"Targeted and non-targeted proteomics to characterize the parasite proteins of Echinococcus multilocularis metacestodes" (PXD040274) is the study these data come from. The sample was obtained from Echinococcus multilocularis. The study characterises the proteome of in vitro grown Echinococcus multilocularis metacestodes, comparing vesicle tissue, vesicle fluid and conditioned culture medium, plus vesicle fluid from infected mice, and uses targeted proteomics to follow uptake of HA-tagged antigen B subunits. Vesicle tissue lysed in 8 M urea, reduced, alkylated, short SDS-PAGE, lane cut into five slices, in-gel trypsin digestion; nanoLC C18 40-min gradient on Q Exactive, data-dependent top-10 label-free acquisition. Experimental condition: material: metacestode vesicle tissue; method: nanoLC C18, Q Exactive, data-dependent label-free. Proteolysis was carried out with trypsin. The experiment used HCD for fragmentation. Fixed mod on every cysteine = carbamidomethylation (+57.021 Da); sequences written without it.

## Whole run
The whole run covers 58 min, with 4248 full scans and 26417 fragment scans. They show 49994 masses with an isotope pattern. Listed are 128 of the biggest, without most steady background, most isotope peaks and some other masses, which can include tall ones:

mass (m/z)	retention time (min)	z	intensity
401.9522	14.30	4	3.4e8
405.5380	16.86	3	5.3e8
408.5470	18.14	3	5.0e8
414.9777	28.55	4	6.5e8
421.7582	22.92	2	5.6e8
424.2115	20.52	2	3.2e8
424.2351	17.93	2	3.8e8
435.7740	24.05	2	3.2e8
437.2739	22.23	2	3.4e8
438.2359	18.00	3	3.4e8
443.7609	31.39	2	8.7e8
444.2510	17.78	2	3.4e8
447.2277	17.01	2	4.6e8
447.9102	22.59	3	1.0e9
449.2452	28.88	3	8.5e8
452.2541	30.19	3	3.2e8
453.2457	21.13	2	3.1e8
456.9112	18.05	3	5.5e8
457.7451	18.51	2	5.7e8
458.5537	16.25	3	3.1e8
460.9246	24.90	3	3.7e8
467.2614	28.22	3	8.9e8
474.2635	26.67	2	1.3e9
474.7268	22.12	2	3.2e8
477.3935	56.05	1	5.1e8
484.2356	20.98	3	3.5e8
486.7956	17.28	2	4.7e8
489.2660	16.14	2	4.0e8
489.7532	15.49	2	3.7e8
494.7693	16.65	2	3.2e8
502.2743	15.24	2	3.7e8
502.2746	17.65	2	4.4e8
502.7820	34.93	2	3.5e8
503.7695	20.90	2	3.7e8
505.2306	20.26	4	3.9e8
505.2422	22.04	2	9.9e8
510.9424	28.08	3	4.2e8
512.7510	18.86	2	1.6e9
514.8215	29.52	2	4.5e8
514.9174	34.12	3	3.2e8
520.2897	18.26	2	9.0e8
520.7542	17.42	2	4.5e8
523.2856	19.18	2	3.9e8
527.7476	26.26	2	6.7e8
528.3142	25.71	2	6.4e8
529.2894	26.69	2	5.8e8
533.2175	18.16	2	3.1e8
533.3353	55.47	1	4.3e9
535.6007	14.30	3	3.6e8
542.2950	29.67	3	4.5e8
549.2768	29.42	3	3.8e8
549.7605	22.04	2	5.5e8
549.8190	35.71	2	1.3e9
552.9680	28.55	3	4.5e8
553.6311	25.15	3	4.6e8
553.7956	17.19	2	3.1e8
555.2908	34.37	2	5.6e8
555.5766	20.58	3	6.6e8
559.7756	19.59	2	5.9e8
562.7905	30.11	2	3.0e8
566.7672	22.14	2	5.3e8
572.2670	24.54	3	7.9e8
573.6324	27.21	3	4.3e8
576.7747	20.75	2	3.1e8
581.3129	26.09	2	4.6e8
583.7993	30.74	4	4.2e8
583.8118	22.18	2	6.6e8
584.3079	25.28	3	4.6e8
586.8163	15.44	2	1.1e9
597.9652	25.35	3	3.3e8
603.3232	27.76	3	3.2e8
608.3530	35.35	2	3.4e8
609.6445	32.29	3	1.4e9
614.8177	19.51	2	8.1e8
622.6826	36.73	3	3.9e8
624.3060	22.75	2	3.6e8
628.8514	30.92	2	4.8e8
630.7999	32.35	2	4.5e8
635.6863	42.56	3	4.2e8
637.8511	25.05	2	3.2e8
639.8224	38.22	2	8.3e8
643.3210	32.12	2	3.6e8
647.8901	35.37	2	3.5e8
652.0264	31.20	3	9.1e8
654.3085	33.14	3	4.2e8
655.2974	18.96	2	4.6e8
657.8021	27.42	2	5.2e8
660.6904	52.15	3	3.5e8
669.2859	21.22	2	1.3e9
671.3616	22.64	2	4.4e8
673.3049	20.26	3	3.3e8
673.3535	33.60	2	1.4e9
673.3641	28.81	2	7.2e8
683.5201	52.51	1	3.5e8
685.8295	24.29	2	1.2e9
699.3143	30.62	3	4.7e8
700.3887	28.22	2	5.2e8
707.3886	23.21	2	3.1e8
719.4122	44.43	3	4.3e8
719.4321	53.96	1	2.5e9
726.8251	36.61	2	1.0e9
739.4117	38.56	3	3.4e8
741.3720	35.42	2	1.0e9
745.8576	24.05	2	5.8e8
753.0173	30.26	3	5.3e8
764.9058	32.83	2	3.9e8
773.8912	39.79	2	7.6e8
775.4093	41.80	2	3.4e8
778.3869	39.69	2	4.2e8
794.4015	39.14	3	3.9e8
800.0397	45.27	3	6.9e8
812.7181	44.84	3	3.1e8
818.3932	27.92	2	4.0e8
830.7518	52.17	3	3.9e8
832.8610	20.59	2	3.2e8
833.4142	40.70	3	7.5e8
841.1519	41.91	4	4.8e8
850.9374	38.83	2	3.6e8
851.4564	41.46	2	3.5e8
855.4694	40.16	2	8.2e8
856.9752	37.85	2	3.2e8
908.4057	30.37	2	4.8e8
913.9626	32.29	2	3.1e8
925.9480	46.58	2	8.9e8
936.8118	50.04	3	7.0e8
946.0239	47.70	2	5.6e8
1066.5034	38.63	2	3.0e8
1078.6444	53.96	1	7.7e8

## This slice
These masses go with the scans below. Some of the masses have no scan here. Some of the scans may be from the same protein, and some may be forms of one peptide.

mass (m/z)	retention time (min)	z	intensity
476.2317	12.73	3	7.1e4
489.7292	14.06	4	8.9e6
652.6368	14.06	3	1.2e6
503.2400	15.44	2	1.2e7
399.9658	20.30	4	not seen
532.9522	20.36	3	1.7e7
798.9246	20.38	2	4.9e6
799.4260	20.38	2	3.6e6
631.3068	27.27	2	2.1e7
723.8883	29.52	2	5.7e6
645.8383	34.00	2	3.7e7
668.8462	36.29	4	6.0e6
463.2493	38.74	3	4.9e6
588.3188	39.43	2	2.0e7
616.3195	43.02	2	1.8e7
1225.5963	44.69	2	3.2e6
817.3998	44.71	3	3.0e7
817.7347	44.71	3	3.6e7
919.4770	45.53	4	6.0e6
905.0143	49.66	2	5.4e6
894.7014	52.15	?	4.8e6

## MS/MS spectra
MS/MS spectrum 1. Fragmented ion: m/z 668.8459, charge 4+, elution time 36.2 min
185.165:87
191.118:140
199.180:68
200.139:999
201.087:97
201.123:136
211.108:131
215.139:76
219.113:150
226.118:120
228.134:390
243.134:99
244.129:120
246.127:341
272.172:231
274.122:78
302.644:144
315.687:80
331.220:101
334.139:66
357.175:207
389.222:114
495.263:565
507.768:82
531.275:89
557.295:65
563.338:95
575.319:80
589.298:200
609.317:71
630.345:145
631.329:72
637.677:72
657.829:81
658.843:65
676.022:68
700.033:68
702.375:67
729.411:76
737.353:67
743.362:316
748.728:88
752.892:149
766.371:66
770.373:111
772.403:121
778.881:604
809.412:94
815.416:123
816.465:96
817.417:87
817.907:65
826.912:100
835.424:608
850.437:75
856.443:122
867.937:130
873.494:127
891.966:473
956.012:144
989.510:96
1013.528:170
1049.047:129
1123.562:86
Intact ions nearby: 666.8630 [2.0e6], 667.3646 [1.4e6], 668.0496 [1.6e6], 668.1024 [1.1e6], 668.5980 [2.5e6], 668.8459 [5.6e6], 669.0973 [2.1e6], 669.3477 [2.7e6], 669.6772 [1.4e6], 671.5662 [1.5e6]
Possible sequences:
1. NLEAFADKLIAGNHYASPEVAERR at M+1: 99%
Protein: Spectrin alpha actinin (EmuJ_000151600, A0A087VZH0)
Peak assignments: 200.139 [a2], 835.424 [y15^2], 778.881 [y14^2], 891.966 [y16^2], 228.134 [b2], 743.362 [y13^2], 357.175 [b3], 589.298 [y10^2], 1013.528 [y18^2], 219.113 [internal AF], 956.012 [y17^2], 191.118 [internal AF-28], 211.108 [b2-17], 1049.047 [y19^2], 815.416 [y22^3], 772.403 [y21^3], 244.129 [internal DK], 770.373 [y14-17^2], 331.220 [y2], 826.912 [y15-17^2], 243.134 [internal LE], 201.087 [internal EA], 748.728 [y20^3], 507.768 [y9^2], 657.829 [y11^2], 315.687 [y5^2], 215.139 [internal LE-28], 637.677 [y17^3], 676.022 [y18^3], 334.139 [internal FAD]

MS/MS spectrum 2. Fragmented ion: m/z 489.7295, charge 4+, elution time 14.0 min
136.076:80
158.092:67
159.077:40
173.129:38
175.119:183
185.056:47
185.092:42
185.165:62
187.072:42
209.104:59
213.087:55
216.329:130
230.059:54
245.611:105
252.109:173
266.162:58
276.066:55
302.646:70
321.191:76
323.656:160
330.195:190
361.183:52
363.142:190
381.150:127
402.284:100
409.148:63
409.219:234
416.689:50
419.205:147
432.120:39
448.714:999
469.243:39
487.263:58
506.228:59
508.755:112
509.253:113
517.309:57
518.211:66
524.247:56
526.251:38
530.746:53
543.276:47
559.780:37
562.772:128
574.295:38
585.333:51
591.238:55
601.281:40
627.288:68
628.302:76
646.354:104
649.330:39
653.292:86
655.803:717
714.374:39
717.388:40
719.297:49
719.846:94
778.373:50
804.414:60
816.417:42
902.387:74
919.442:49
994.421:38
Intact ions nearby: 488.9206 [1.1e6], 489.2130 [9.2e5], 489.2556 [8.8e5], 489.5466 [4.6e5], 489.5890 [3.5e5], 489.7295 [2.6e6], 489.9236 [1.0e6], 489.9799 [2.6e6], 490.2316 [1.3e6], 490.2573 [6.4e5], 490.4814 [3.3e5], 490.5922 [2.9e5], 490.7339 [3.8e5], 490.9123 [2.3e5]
Possible sequences:
1. HNEHKGEIDSREDAYR: 99%
Protein: Spectrin alpha actinin (EmuJ_000151600, A0A087VZH0)
Peak assignments: 448.714 [y7^2], 655.803 [y11^2], 409.219 [y3], 363.142 [b3-18], 175.119 [y1], 252.109 [b2], 323.656 [b5^2], 562.772 [y9^2], 381.150 [b3], 719.846 [y12^2], 653.292 [y5], 136.076 [Imm-Y], 627.288 [y10^2], 158.092 [y1-17], 518.211 [b4], 506.228 [y8^2], 266.162 [internal HK], 524.247 [y4], 530.746 [b9^2], 416.689 [b7^2], 187.072 [internal GE], 159.077 [internal GE-28], 994.421 [y8-17]
Probably co-isolated: RKSDSIEVQQM[Oxidation]K, 3+, precursor 488.92. Ions: 487.263 [b4], 574.295 [b5], 649.330 [y5], 778.373 [y6], 816.417 [b7]

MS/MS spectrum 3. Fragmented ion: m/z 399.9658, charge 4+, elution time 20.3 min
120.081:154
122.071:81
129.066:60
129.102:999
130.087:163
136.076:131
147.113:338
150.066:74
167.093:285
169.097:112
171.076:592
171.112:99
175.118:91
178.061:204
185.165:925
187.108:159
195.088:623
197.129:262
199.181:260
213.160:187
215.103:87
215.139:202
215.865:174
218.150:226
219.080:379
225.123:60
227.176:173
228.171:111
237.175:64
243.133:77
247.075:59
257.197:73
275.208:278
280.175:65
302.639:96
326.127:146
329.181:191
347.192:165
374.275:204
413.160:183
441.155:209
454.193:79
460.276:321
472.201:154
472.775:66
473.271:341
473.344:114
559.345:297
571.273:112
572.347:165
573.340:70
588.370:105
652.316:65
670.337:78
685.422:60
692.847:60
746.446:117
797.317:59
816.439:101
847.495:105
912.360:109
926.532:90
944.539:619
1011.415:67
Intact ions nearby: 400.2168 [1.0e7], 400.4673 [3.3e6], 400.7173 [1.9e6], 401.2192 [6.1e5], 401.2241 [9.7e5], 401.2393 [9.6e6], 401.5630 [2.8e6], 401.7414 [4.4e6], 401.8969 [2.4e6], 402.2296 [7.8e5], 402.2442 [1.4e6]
Possible sequences:
1. LVDMGHPTSADVVKK: 99%
Protein: Spectrin alpha actinin (EmuJ_000151600, A0A087VZH0)
Peak assignments: 129.102 [y1-18], 185.165 [a2], 944.539 [y9], 147.113 [y1], 275.208 [y2], 441.155 [internal DMGH], 374.275 [y3], 213.160 [b2], 130.087 [y1-17], 472.201 [internal PTSAD], 326.127 [internal MGH], 746.446 [y7], 473.344 [y4], 571.273 [internal PTSADV], 847.495 [y8], 588.370 [y5], 926.532 [y9-18], 257.197 [y2-18], 472.775 [y9^2], 237.175 [y4^2], 692.847 [y13^2]

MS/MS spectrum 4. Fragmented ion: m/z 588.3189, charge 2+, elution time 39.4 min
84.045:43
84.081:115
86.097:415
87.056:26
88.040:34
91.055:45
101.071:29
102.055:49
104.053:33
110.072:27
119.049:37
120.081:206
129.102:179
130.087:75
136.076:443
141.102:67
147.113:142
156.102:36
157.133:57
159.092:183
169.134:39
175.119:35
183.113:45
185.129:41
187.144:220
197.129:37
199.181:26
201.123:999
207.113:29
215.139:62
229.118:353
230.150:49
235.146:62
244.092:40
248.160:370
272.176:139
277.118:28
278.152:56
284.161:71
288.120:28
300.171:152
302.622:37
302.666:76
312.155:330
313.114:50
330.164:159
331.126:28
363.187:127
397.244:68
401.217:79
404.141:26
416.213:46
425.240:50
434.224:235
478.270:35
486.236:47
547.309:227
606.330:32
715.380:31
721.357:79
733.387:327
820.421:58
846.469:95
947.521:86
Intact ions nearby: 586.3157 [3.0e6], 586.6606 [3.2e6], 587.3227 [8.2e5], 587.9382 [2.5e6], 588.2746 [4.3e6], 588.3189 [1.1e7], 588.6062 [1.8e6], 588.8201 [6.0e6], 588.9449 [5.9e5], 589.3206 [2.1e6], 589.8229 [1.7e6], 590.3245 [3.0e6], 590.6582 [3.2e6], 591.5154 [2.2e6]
Possible sequences:
1. DLTLWIADTK: 99%
Protein: Spectrin alpha actinin (EmuJ_000151600, A0A087VZH0)
Peak assignments: 201.123 [a2], 86.097 [Imm-L/I], 248.160 [y2], 229.118 [b2], 312.155 [b3-18], 733.387 [y6], 434.224 [y4], 547.309 [y5], 187.144 [internal LT-28], 159.092 [Imm-W], 129.102 [y1-18], 330.164 [b3], 300.171 [internal LW], 147.113 [y1], 272.176 [internal LW-28], 363.187 [y3], 84.081 [Imm-K-17], 846.469 [y7], 947.521 [y8], 401.217 [internal TLW], 130.087 [y1-17], 215.139 [internal LT], 157.133 [internal IA-28], 425.240 [b4-18], 230.150 [y2-18], 486.236 [internal WIAD], 416.213 [y4-18], 185.129 [internal IA], 197.129 [internal LT-18], 88.040 [a1], 715.380 [y6-18], 288.120 [internal ADT]
Probably co-isolated: SDNSFEVYVDQSLMK, 3+, precursor 587.94. Ions: 278.152 [y2], 404.141 [b4], 478.270 [y4], 606.330 [y5], 721.357 [y6], 820.421 [y7]

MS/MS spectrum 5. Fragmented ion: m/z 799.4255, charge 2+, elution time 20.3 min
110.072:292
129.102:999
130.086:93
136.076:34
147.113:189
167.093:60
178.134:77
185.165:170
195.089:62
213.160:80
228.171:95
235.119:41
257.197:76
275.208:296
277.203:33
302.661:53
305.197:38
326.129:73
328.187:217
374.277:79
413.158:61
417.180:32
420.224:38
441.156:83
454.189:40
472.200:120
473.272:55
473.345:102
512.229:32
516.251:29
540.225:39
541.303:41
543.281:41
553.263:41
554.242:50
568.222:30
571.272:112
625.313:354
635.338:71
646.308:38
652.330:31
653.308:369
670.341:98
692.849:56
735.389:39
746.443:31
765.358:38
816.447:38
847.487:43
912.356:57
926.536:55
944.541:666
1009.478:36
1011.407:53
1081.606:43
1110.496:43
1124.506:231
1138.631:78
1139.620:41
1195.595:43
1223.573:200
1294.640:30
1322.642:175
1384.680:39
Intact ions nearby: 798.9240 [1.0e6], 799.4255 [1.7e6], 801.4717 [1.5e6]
Possible sequences:
1. LVDMGHPTSADVVKK at M+1: 99%
Protein: Spectrin alpha actinin (EmuJ_000151600, A0A087VZH0)
Peak assignments: 129.102 [y1-18], 944.541 [y9], 653.308 [b6], 625.313 [a6], 275.208 [y2], 110.072 [Imm-H], 1124.506 [b11], 328.187 [b3], 1223.573 [b12], 147.113 [y1], 1322.642 [b13], 185.165 [a2], 571.272 [internal PTSADV], 473.345 [y4], 228.171 [internal VK], 130.086 [y1-17], 441.156 [internal DMGH], 213.160 [b2], 374.277 [y3], 1138.631 [y11], 257.197 [y2-18], 326.129 [internal MGH], 635.338 [y12^2], 195.089 [internal GH], 167.093 [internal GH-28], 692.849 [y13^2], 926.536 [y9-18], 847.487 [y8], 1081.606 [y10], 235.119 [internal HP], 541.303 [y10^2], 1384.680 [y13], 1009.478 [b10], 746.443 [y7], 1294.640 [a13], 516.251 [b5]

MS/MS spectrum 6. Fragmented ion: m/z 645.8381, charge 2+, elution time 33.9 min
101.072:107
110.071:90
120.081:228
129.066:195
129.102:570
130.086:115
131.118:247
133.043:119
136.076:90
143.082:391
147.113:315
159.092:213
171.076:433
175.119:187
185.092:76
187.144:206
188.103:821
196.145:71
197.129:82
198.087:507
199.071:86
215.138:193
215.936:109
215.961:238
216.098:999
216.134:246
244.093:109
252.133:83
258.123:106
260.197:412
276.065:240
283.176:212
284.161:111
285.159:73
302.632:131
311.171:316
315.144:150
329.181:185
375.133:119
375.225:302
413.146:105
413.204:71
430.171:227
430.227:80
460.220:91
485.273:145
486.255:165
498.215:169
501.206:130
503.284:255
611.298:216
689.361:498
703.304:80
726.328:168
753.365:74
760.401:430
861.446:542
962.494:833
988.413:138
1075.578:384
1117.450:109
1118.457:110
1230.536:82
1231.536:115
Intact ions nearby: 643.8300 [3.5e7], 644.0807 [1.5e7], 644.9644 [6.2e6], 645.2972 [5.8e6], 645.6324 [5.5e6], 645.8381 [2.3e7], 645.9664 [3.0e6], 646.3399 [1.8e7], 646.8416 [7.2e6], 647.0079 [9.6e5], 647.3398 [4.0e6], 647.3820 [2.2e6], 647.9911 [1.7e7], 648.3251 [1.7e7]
Possible sequences:
1. NTLTTAWQDLK: 99%
Protein: Spectrin alpha actinin (EmuJ_000151600, A0A087VZH0)
Peak assignments: 216.098 [b2], 962.494 [y8], 188.103 [a2], 129.102 [y1-18], 861.446 [y7], 198.087 [b2-18], 689.361 [y5], 760.401 [y6], 260.197 [y2], 1075.578 [y9], 311.171 [b3-18], 147.113 [y1], 375.225 [y3], 503.284 [y4], 430.171 [internal WQD], 159.092 [Imm-W], 187.144 [internal TL-28], 215.138 [internal TL], 329.181 [b3], 486.255 [y4-17], 315.144 [internal WQ], 485.273 [y4-18], 501.206 [internal AWQD], 130.086 [y1-17], 244.093 [internal QD], 101.072 [Imm-Q], 258.123 [internal AW], 460.220 [internal TTAW], 199.071 [b2-17], 197.129 [internal TL-18], 430.227 [b4], 413.204 [b4-17]
Probably co-isolated: ICDVSKLEFDDIYCR, 3+, precursor 644.97. Ions: 175.119 [y1], 498.215 [y3], 611.298 [y4], 726.328 [y5], 988.413 [y7]

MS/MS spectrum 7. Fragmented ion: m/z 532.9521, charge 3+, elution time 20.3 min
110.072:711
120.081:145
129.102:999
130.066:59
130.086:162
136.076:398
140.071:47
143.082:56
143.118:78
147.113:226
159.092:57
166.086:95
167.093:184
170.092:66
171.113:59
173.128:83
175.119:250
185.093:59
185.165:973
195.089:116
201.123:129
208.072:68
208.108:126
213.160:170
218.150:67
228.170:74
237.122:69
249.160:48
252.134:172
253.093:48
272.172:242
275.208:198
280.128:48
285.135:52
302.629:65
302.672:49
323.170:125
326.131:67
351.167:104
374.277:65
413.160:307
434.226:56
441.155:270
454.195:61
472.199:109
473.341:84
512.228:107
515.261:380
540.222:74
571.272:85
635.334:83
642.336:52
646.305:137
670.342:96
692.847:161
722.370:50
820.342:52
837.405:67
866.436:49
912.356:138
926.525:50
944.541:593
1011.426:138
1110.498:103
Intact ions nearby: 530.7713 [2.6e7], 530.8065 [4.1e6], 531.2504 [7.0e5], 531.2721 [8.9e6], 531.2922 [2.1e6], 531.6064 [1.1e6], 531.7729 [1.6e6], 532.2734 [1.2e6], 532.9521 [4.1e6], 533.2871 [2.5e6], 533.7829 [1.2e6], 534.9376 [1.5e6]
The same neutral mass as scan 3, at another charge and at about the same time. The peaks in common include scan 3's b2, y1, y2, y3, y4, y9 and y13^2.
Possible sequences:
1. LVDMGHPTSADVVKK: 99%
Protein: Spectrin alpha actinin (EmuJ_000151600, A0A087VZH0)
Peak assignments: 129.102 [y1-18], 185.165 [a2], 110.072 [Imm-H], 944.541 [y9], 441.155 [internal DMGH], 147.113 [y1], 275.208 [y2], 213.160 [b2], 130.086 [y1-17], 692.847 [y13^2], 571.272 [internal PTSADV], 473.341 [y4], 635.334 [y12^2], 326.131 [internal MGH], 374.277 [y3], 926.525 [y9-18]

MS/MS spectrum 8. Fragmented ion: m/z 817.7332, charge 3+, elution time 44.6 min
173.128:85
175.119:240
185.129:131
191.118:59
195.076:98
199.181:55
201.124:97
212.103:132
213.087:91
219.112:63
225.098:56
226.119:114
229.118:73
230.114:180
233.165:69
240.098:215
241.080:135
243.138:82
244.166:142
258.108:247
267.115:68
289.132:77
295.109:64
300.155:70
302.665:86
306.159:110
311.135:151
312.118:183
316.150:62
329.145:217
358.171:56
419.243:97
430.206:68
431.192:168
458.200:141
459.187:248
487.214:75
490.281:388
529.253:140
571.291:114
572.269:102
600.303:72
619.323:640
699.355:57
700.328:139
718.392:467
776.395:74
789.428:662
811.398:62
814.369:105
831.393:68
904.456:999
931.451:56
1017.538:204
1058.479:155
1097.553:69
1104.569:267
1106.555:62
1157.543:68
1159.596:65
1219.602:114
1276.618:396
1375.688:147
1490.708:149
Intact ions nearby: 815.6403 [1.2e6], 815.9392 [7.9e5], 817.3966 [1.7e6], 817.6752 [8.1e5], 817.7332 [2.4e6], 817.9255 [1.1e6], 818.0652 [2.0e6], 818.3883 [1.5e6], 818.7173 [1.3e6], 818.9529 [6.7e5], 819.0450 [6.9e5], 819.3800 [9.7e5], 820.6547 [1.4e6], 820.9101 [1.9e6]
Possible sequences:
1. QEAFLENKDVGDSLDAVEALMR at M+1: 99%
Protein: Spectrin alpha actinin (EmuJ_000151600, A0A087VZH0)
Peak assignments: 904.456 [y8], 789.428 [y7], 619.323 [y5], 718.392 [y6], 1276.618 [y12], 490.281 [y4], 1104.569 [y10], 459.187 [b4-17], 258.108 [b2], 175.119 [y1], 329.145 [b3], 240.098 [b2-18], 1017.538 [y9], 312.118 [b3-17], 230.114 [a2], 1058.479 [b9-17], 311.135 [b3-18], 1490.708 [y14], 1375.688 [y13], 458.200 [b4-18], 529.253 [b9-18^2], 700.328 [b6-18], 241.080 [b2-17], 185.129 [internal AL], 571.291 [b5-18], 1219.602 [y11], 306.159 [y2], 814.369 [b7-18], 572.269 [b5-17], 201.124 [internal SL], 419.243 [y3], 173.128 [internal SL-28], 289.132 [y2-17], 487.214 [internal ENKD], 229.118 [internal LD], 300.155 [internal LDA], 1157.543 [b10-17], 831.393 [b15^2], 219.112 [internal AF], 316.150 [internal DSL], 811.398 [prec-18^3], 191.118 [internal AF-28], 931.451 [y17^2], 358.171 [internal NKD]

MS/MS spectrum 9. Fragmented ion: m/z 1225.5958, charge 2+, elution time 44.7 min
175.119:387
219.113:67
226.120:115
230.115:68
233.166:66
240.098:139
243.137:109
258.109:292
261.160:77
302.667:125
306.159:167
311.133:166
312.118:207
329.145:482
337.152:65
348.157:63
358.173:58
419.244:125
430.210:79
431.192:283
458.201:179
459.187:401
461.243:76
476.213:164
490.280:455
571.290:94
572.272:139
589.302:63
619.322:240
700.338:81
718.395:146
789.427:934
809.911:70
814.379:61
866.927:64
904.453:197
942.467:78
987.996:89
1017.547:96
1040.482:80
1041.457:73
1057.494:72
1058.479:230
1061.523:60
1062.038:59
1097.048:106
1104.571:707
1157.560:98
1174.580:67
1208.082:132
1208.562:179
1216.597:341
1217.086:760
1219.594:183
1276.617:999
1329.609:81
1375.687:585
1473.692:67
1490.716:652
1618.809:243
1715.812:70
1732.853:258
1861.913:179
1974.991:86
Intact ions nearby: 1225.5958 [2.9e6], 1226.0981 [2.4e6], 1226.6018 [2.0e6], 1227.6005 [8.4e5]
Possible sequences:
1. QEAFLENKDVGDSLDAVEALMR: 99%
Protein: Spectrin alpha actinin (EmuJ_000151600, A0A087VZH0)
Peak assignments: 1276.617 [y12], 789.427 [y7], 1217.086 [prec-17^2], 1104.571 [y10], 1490.716 [y14], 1375.687 [y13], 329.145 [b3], 490.280 [y4], 459.187 [b4-17], 175.119 [y1], 1216.597 [prec-18^2], 258.109 [b2], 1732.853 [y16], 1618.809 [y15], 619.322 [y5], 1058.479 [b9-17], 312.118 [b3-17], 904.453 [y8], 1219.594 [y11], 458.201 [b4-18], 1861.913 [y17], 306.159 [y2], 311.133 [b3-18], 476.213 [b4], 718.395 [y6], 240.098 [b2-18], 572.272 [b5-17], 419.244 [y3], 1097.048 [y20^2], 1157.560 [b10-17], 1017.547 [y9], 571.290 [b5-18], 987.996 [y18^2], 1974.991 [y18], 1329.609 [b12-17], 700.338 [b6-18], 942.467 [b8-18], 261.160 [internal FL], 461.243 [internal EAFL], 1057.494 [b9-18], 1715.812 [y16-17], 809.911 [y15^2], 230.115 [a2], 1473.692 [y14-17], 1174.580 [b10], 219.113 [internal AF], 233.166 [internal FL-28], 866.927 [y16^2], 589.302 [b5], 348.157 [internal EAF], 814.379 [b7-18], 1061.523 [y19^2], 358.173 [internal NKD]

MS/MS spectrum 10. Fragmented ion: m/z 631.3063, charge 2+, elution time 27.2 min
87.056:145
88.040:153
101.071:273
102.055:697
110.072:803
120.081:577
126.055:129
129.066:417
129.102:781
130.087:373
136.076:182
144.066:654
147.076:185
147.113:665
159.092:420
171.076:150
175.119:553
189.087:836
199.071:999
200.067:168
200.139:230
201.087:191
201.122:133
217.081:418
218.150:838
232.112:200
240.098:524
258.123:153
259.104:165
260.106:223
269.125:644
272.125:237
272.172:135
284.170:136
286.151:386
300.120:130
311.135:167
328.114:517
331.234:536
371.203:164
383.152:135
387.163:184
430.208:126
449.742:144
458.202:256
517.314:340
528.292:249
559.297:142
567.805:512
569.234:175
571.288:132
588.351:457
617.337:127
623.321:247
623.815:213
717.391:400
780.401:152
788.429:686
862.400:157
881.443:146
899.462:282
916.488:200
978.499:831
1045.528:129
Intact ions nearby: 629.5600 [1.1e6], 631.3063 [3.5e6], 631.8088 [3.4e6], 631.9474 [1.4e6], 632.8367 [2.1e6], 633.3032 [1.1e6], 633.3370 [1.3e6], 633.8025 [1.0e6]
Possible sequences:
1. DTEQAEAWIAK: 99%
Protein: Spectrin alpha actinin (EmuJ_000151600, A0A087VZH0)
Peak assignments: 199.071 [b2-18], 218.150 [y2], 189.087 [a2], 129.102 [y1-18], 102.055 [Imm-E], 788.429 [y7], 147.113 [y1], 331.234 [y3], 328.114 [b3-18], 588.351 [y5], 159.092 [Imm-W], 217.081 [b2], 717.391 [y6], 130.087 [y1-17], 517.314 [y4], 899.462 [y8-17], 101.071 [Imm-Q], 458.202 [internal AEAW], 272.125 [internal AEA], 200.139 [y2-18], 916.488 [y8], 387.163 [internal EAW], 88.040 [a1], 449.742 [y8-18^2], 201.122 [y2-17], 1045.528 [y9]

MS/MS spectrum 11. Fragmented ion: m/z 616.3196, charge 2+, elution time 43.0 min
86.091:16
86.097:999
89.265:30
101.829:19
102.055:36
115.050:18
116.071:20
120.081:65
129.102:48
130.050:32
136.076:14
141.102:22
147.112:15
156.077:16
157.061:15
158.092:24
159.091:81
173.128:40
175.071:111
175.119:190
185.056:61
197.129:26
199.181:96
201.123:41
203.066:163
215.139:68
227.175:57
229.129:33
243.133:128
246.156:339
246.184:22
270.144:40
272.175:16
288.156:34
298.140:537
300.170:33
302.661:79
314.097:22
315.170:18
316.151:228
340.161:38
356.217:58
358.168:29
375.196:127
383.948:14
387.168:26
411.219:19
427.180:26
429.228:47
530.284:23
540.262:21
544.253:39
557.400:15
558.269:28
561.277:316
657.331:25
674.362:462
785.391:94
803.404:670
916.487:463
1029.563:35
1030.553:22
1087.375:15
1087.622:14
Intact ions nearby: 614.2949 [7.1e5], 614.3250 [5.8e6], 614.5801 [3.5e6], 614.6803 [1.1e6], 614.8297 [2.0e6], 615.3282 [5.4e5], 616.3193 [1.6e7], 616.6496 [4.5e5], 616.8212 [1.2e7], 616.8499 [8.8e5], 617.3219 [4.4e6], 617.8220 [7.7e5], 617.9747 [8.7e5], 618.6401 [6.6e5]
Possible sequences:
1. DSLLELWEAR: 99%
Protein: Spectrin alpha actinin (EmuJ_000151600, A0A087VZH0)
Peak assignments: 86.097 [Imm-L/I], 803.404 [y6], 298.140 [b3-18], 916.487 [y7], 674.362 [y5], 246.156 [y2], 561.277 [y4], 316.151 [b3], 175.119 [y1], 203.066 [b2], 243.133 [internal LE], 375.196 [y3], 175.071 [a2], 199.181 [internal LL-28], 785.391 [y6-18], 159.091 [Imm-W], 215.139 [internal LE-28], 185.056 [b2-18], 356.217 [internal LLE], 227.175 [internal LL], 201.123 [internal SL], 173.128 [internal SL-28], 544.253 [y4-17], 102.055 [Imm-E], 1029.563 [y8], 288.156 [a3], 300.170 [internal LW], 229.129 [y2-17], 358.168 [y3-17], 387.168 [internal WEA], 657.331 [y5-17], 158.092 [y1-17], 540.262 [b5-18], 411.219 [b4-18], 272.175 [internal LW-28]

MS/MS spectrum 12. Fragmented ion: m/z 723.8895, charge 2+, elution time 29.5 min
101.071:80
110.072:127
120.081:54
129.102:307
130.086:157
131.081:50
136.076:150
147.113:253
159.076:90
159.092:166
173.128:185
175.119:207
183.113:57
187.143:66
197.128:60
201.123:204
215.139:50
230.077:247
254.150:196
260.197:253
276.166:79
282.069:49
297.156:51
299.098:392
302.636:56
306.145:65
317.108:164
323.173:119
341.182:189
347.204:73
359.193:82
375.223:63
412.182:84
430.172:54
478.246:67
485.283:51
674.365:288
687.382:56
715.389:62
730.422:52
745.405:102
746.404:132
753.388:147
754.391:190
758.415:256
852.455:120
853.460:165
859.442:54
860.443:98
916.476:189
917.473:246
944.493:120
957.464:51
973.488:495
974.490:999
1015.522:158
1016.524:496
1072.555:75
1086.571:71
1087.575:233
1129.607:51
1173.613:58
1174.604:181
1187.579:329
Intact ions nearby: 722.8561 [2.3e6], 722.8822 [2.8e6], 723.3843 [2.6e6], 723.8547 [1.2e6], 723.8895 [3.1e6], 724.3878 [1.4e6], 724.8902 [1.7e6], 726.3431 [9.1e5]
Compared with scan 6, the neutral mass is about 156.10 Da heavier. Recurring here: that scan's y1, y2 and y3. Moved by the same mass: scan 6's b3 to 485.283 (b4 here).
Possible sequences:
1. RNTLTTAWQDLK: 99%
Protein: Spectrin alpha actinin (EmuJ_000151600, A0A087VZH0)
Peak assignments: 1187.579 [b10], 129.102 [y1-18], 758.415 [b7], 260.197 [y2], 147.113 [y1], 159.092 [Imm-W], 130.086 [y1-17], 944.493 [b8], 101.071 [Imm-Q], 1072.555 [b9], 375.223 [y3], 687.382 [b6], 730.422 [a7], 485.283 [b4]

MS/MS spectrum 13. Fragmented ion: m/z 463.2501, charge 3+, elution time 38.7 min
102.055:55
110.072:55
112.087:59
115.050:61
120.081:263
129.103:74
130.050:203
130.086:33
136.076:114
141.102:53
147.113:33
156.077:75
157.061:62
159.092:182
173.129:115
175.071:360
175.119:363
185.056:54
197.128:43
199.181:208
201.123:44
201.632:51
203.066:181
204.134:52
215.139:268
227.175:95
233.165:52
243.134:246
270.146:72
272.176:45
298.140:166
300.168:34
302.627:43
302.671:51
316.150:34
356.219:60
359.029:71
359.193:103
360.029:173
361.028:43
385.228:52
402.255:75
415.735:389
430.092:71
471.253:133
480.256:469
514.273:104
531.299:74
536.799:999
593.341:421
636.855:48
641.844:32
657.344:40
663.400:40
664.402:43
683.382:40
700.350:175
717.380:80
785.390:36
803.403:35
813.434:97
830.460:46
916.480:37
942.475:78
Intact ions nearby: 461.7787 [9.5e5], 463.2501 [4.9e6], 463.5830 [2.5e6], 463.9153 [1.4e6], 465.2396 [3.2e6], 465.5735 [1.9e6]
Against scan 11, the neutral mass is about 156.10 Da heavier. Recurring here: that scan's b2, b3 and y1. Shifted by that mass: scan 11's y2 to 402.255 (y3 here), y3 to 531.299 (y4 here), y4 to 717.380 (y5 here), y5 to 830.460 (y6 here).
Possible sequences:
1. DSLLELWEARR: 99%
Protein: Spectrin alpha actinin (EmuJ_000151600, A0A087VZH0)
Peak assignments: 536.799 [y8^2], 480.256 [y7^2], 593.341 [y9^2], 415.735 [y6^2], 175.119 [y1], 175.071 [a2], 215.139 [internal LE-28], 243.134 [internal LE], 199.181 [internal LL-28], 159.092 [Imm-W], 203.066 [b2], 700.350 [y5-17], 298.140 [b3-18], 471.253 [y7-18^2], 173.129 [internal SL-28], 514.273 [y4-17], 359.193 [y5^2], 813.434 [y6-17], 227.175 [internal LL], 717.380 [y5], 942.475 [y7-17], 402.255 [y3], 531.299 [y4], 356.219 [internal LLE], 112.087 [Imm-R-17], 102.055 [Imm-E], 185.056 [b2-18], 385.228 [y3-17], 201.632 [y3^2], 636.855 [y10^2], 830.460 [y6], 272.176 [internal LW-28], 201.123 [internal SL], 300.168 [internal LW], 316.150 [b3]

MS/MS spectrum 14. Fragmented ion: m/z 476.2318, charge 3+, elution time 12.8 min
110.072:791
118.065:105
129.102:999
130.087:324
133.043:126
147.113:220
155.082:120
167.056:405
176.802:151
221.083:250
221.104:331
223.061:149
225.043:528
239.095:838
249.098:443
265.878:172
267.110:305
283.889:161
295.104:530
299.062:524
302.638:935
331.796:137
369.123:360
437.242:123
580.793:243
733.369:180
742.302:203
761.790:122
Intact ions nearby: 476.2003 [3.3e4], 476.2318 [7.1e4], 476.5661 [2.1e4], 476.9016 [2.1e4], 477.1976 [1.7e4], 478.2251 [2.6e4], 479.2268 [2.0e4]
Possible sequences:
1. EHPDSKDTIQEK: 85%
2. something unlisted: 15%
Protein: Spectrin alpha actinin (EmuJ_000151600, A0A087VZH0)
Peak assignments: 129.102 [y1-18], 110.072 [Imm-H], 249.098 [b2-18], 130.087 [y1-17], 267.110 [b2], 580.793 [y10^2], 147.113 [y1], 733.369 [y6]

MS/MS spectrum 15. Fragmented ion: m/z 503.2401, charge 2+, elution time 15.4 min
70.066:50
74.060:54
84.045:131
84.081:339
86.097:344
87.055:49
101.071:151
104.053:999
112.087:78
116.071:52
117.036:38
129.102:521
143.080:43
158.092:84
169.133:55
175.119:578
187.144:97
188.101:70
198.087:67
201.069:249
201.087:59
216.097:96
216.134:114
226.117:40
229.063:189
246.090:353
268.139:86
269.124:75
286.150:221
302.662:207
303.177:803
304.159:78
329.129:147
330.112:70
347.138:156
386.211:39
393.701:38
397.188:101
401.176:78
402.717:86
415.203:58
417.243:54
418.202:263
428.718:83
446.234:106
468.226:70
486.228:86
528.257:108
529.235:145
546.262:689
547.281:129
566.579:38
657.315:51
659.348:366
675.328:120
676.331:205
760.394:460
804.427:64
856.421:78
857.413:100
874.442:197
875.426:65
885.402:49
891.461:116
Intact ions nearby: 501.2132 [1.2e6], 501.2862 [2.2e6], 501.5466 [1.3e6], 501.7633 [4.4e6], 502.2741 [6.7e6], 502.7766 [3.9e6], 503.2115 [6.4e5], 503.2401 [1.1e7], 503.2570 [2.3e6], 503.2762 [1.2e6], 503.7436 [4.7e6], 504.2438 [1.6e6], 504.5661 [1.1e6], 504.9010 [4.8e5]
Possible sequences:
1. MNTLQNER: 90%
Protein: Spectrin alpha actinin (EmuJ_000151600, A0A087VZH0)
Peak assignments: 104.053 [Imm-M], 546.262 [y4], 175.119 [y1], 760.394 [y6], 659.348 [y5], 246.090 [b2], 86.097 [Imm-L/I], 418.202 [y3], 286.150 [y2-18], 874.442 [y7], 229.063 [b2-17], 347.138 [b3], 101.071 [Imm-Q], 329.129 [b3-18], 529.235 [y4-17], 84.045 [Imm-E-18], 528.257 [y4-18], 857.413 [y7-17], 216.097 [internal NT], 158.092 [y1-17], 428.718 [y7-18^2], 112.087 [Imm-R-17], 856.421 [y7-18], 304.159 [y2], 401.176 [y3-17], 188.101 [internal NT-28], 330.112 [b3-17], 198.087 [internal NT-18], 74.060 [Imm-T], 87.055 [Imm-N]

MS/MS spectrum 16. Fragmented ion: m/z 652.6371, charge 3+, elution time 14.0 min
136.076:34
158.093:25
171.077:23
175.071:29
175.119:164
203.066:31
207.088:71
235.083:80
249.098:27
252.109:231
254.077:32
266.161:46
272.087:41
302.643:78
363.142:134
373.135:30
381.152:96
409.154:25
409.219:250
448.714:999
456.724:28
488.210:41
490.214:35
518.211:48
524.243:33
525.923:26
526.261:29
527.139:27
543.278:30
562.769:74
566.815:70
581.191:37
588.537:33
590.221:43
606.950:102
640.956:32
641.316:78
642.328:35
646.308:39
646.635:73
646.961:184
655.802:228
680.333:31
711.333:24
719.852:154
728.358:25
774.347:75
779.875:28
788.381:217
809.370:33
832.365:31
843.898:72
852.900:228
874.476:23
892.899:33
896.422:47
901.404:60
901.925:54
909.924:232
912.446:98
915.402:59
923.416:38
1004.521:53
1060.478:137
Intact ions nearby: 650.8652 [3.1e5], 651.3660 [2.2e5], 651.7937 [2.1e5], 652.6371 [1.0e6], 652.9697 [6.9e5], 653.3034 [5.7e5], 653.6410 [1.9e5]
The same neutral mass as scan 2, in a different charge state and at about the same time. The peaks in common include scan 2's b4, y1, y3, y4, y7^2, y9^2, y11^2 and y12^2.
Possible sequences:
1. HNEHKGEIDSREDAYR: 99%
Protein: Spectrin alpha actinin (EmuJ_000151600, A0A087VZH0)
Peak assignments: 448.714 [y7^2], 409.219 [y3], 909.924 [y15^2], 252.109 [b2], 655.802 [y11^2], 852.900 [y14^2], 788.381 [y13^2], 646.961 [prec-17^3], 175.119 [y1], 719.852 [y12^2], 1060.478 [b9], 363.142 [b3-18], 606.950 [y15^3], 381.152 [b3], 235.083 [b2-17], 774.347 [b13^2], 562.769 [y9^2], 646.635 [prec-18^3], 843.898 [y14-18^2], 901.404 [y15-17^2], 518.211 [b4], 896.422 [y7], 266.161 [internal HK], 488.210 [internal DSRE], 646.308 [b5], 490.214 [a4], 136.076 [Imm-Y], 524.243 [y4], 832.365 [b7], 203.066 [internal DS], 526.261 [y13^3 13C], 175.071 [internal DS-28], 779.875 [y13-17^2], 525.923 [y13^3], 158.093 [y1-17], 711.333 [y12-17^2]

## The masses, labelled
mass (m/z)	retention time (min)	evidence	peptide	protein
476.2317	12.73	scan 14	EHPDSKDTIQEK	Spectrin alpha actinin (A0A087VZH0)
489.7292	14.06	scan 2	HNEHKGEIDSREDAYR	Spectrin alpha actinin (A0A087VZH0)
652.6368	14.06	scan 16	HNEHKGEIDSREDAYR	Spectrin alpha actinin (A0A087VZH0)
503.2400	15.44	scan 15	MNTLQNER	Spectrin alpha actinin (A0A087VZH0)
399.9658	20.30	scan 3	LVDMGHPTSADVVKK	Spectrin alpha actinin (A0A087VZH0)
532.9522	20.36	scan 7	LVDMGHPTSADVVKK	Spectrin alpha actinin (A0A087VZH0)
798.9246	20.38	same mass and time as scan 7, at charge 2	LVDMGHPTSADVVKK	Spectrin alpha actinin (A0A087VZH0)
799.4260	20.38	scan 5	LVDMGHPTSADVVKK at M+1	Spectrin alpha actinin (A0A087VZH0)
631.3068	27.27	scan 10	DTEQAEAWIAK	Spectrin alpha actinin (A0A087VZH0)
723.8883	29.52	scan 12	RNTLTTAWQDLK	Spectrin alpha actinin (A0A087VZH0)
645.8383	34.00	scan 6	NTLTTAWQDLK	Spectrin alpha actinin (A0A087VZH0)
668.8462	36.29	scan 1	NLEAFADKLIAGNHYASPEVAERR at M+1	Spectrin alpha actinin (A0A087VZH0)
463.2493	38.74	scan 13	DSLLELWEARR	Spectrin alpha actinin (A0A087VZH0)
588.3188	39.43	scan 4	DLTLWIADTK	Spectrin alpha actinin (A0A087VZH0)
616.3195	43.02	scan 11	DSLLELWEAR	Spectrin alpha actinin (A0A087VZH0)
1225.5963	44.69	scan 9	QEAFLENKDVGDSLDAVEALMR	Spectrin alpha actinin (A0A087VZH0)
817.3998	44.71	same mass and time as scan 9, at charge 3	QEAFLENKDVGDSLDAVEALMR	Spectrin alpha actinin (A0A087VZH0)
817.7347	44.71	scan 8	QEAFLENKDVGDSLDAVEALMR at M+1	Spectrin alpha actinin (A0A087VZH0)
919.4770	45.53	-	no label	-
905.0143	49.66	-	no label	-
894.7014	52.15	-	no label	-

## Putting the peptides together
- Scans 1, 2, 3, 4, 5, 6, 7, 8, 9, 10, 11, 12, 13, 14, 15 and 16: 12 peptides of Spectrin alpha actinin (EmuJ_000151600, A0A087VZH0). These scans cover residues 340-363, 388-397, 419-434, 443-476, 491-523 and 541-564 of its 2430 residues.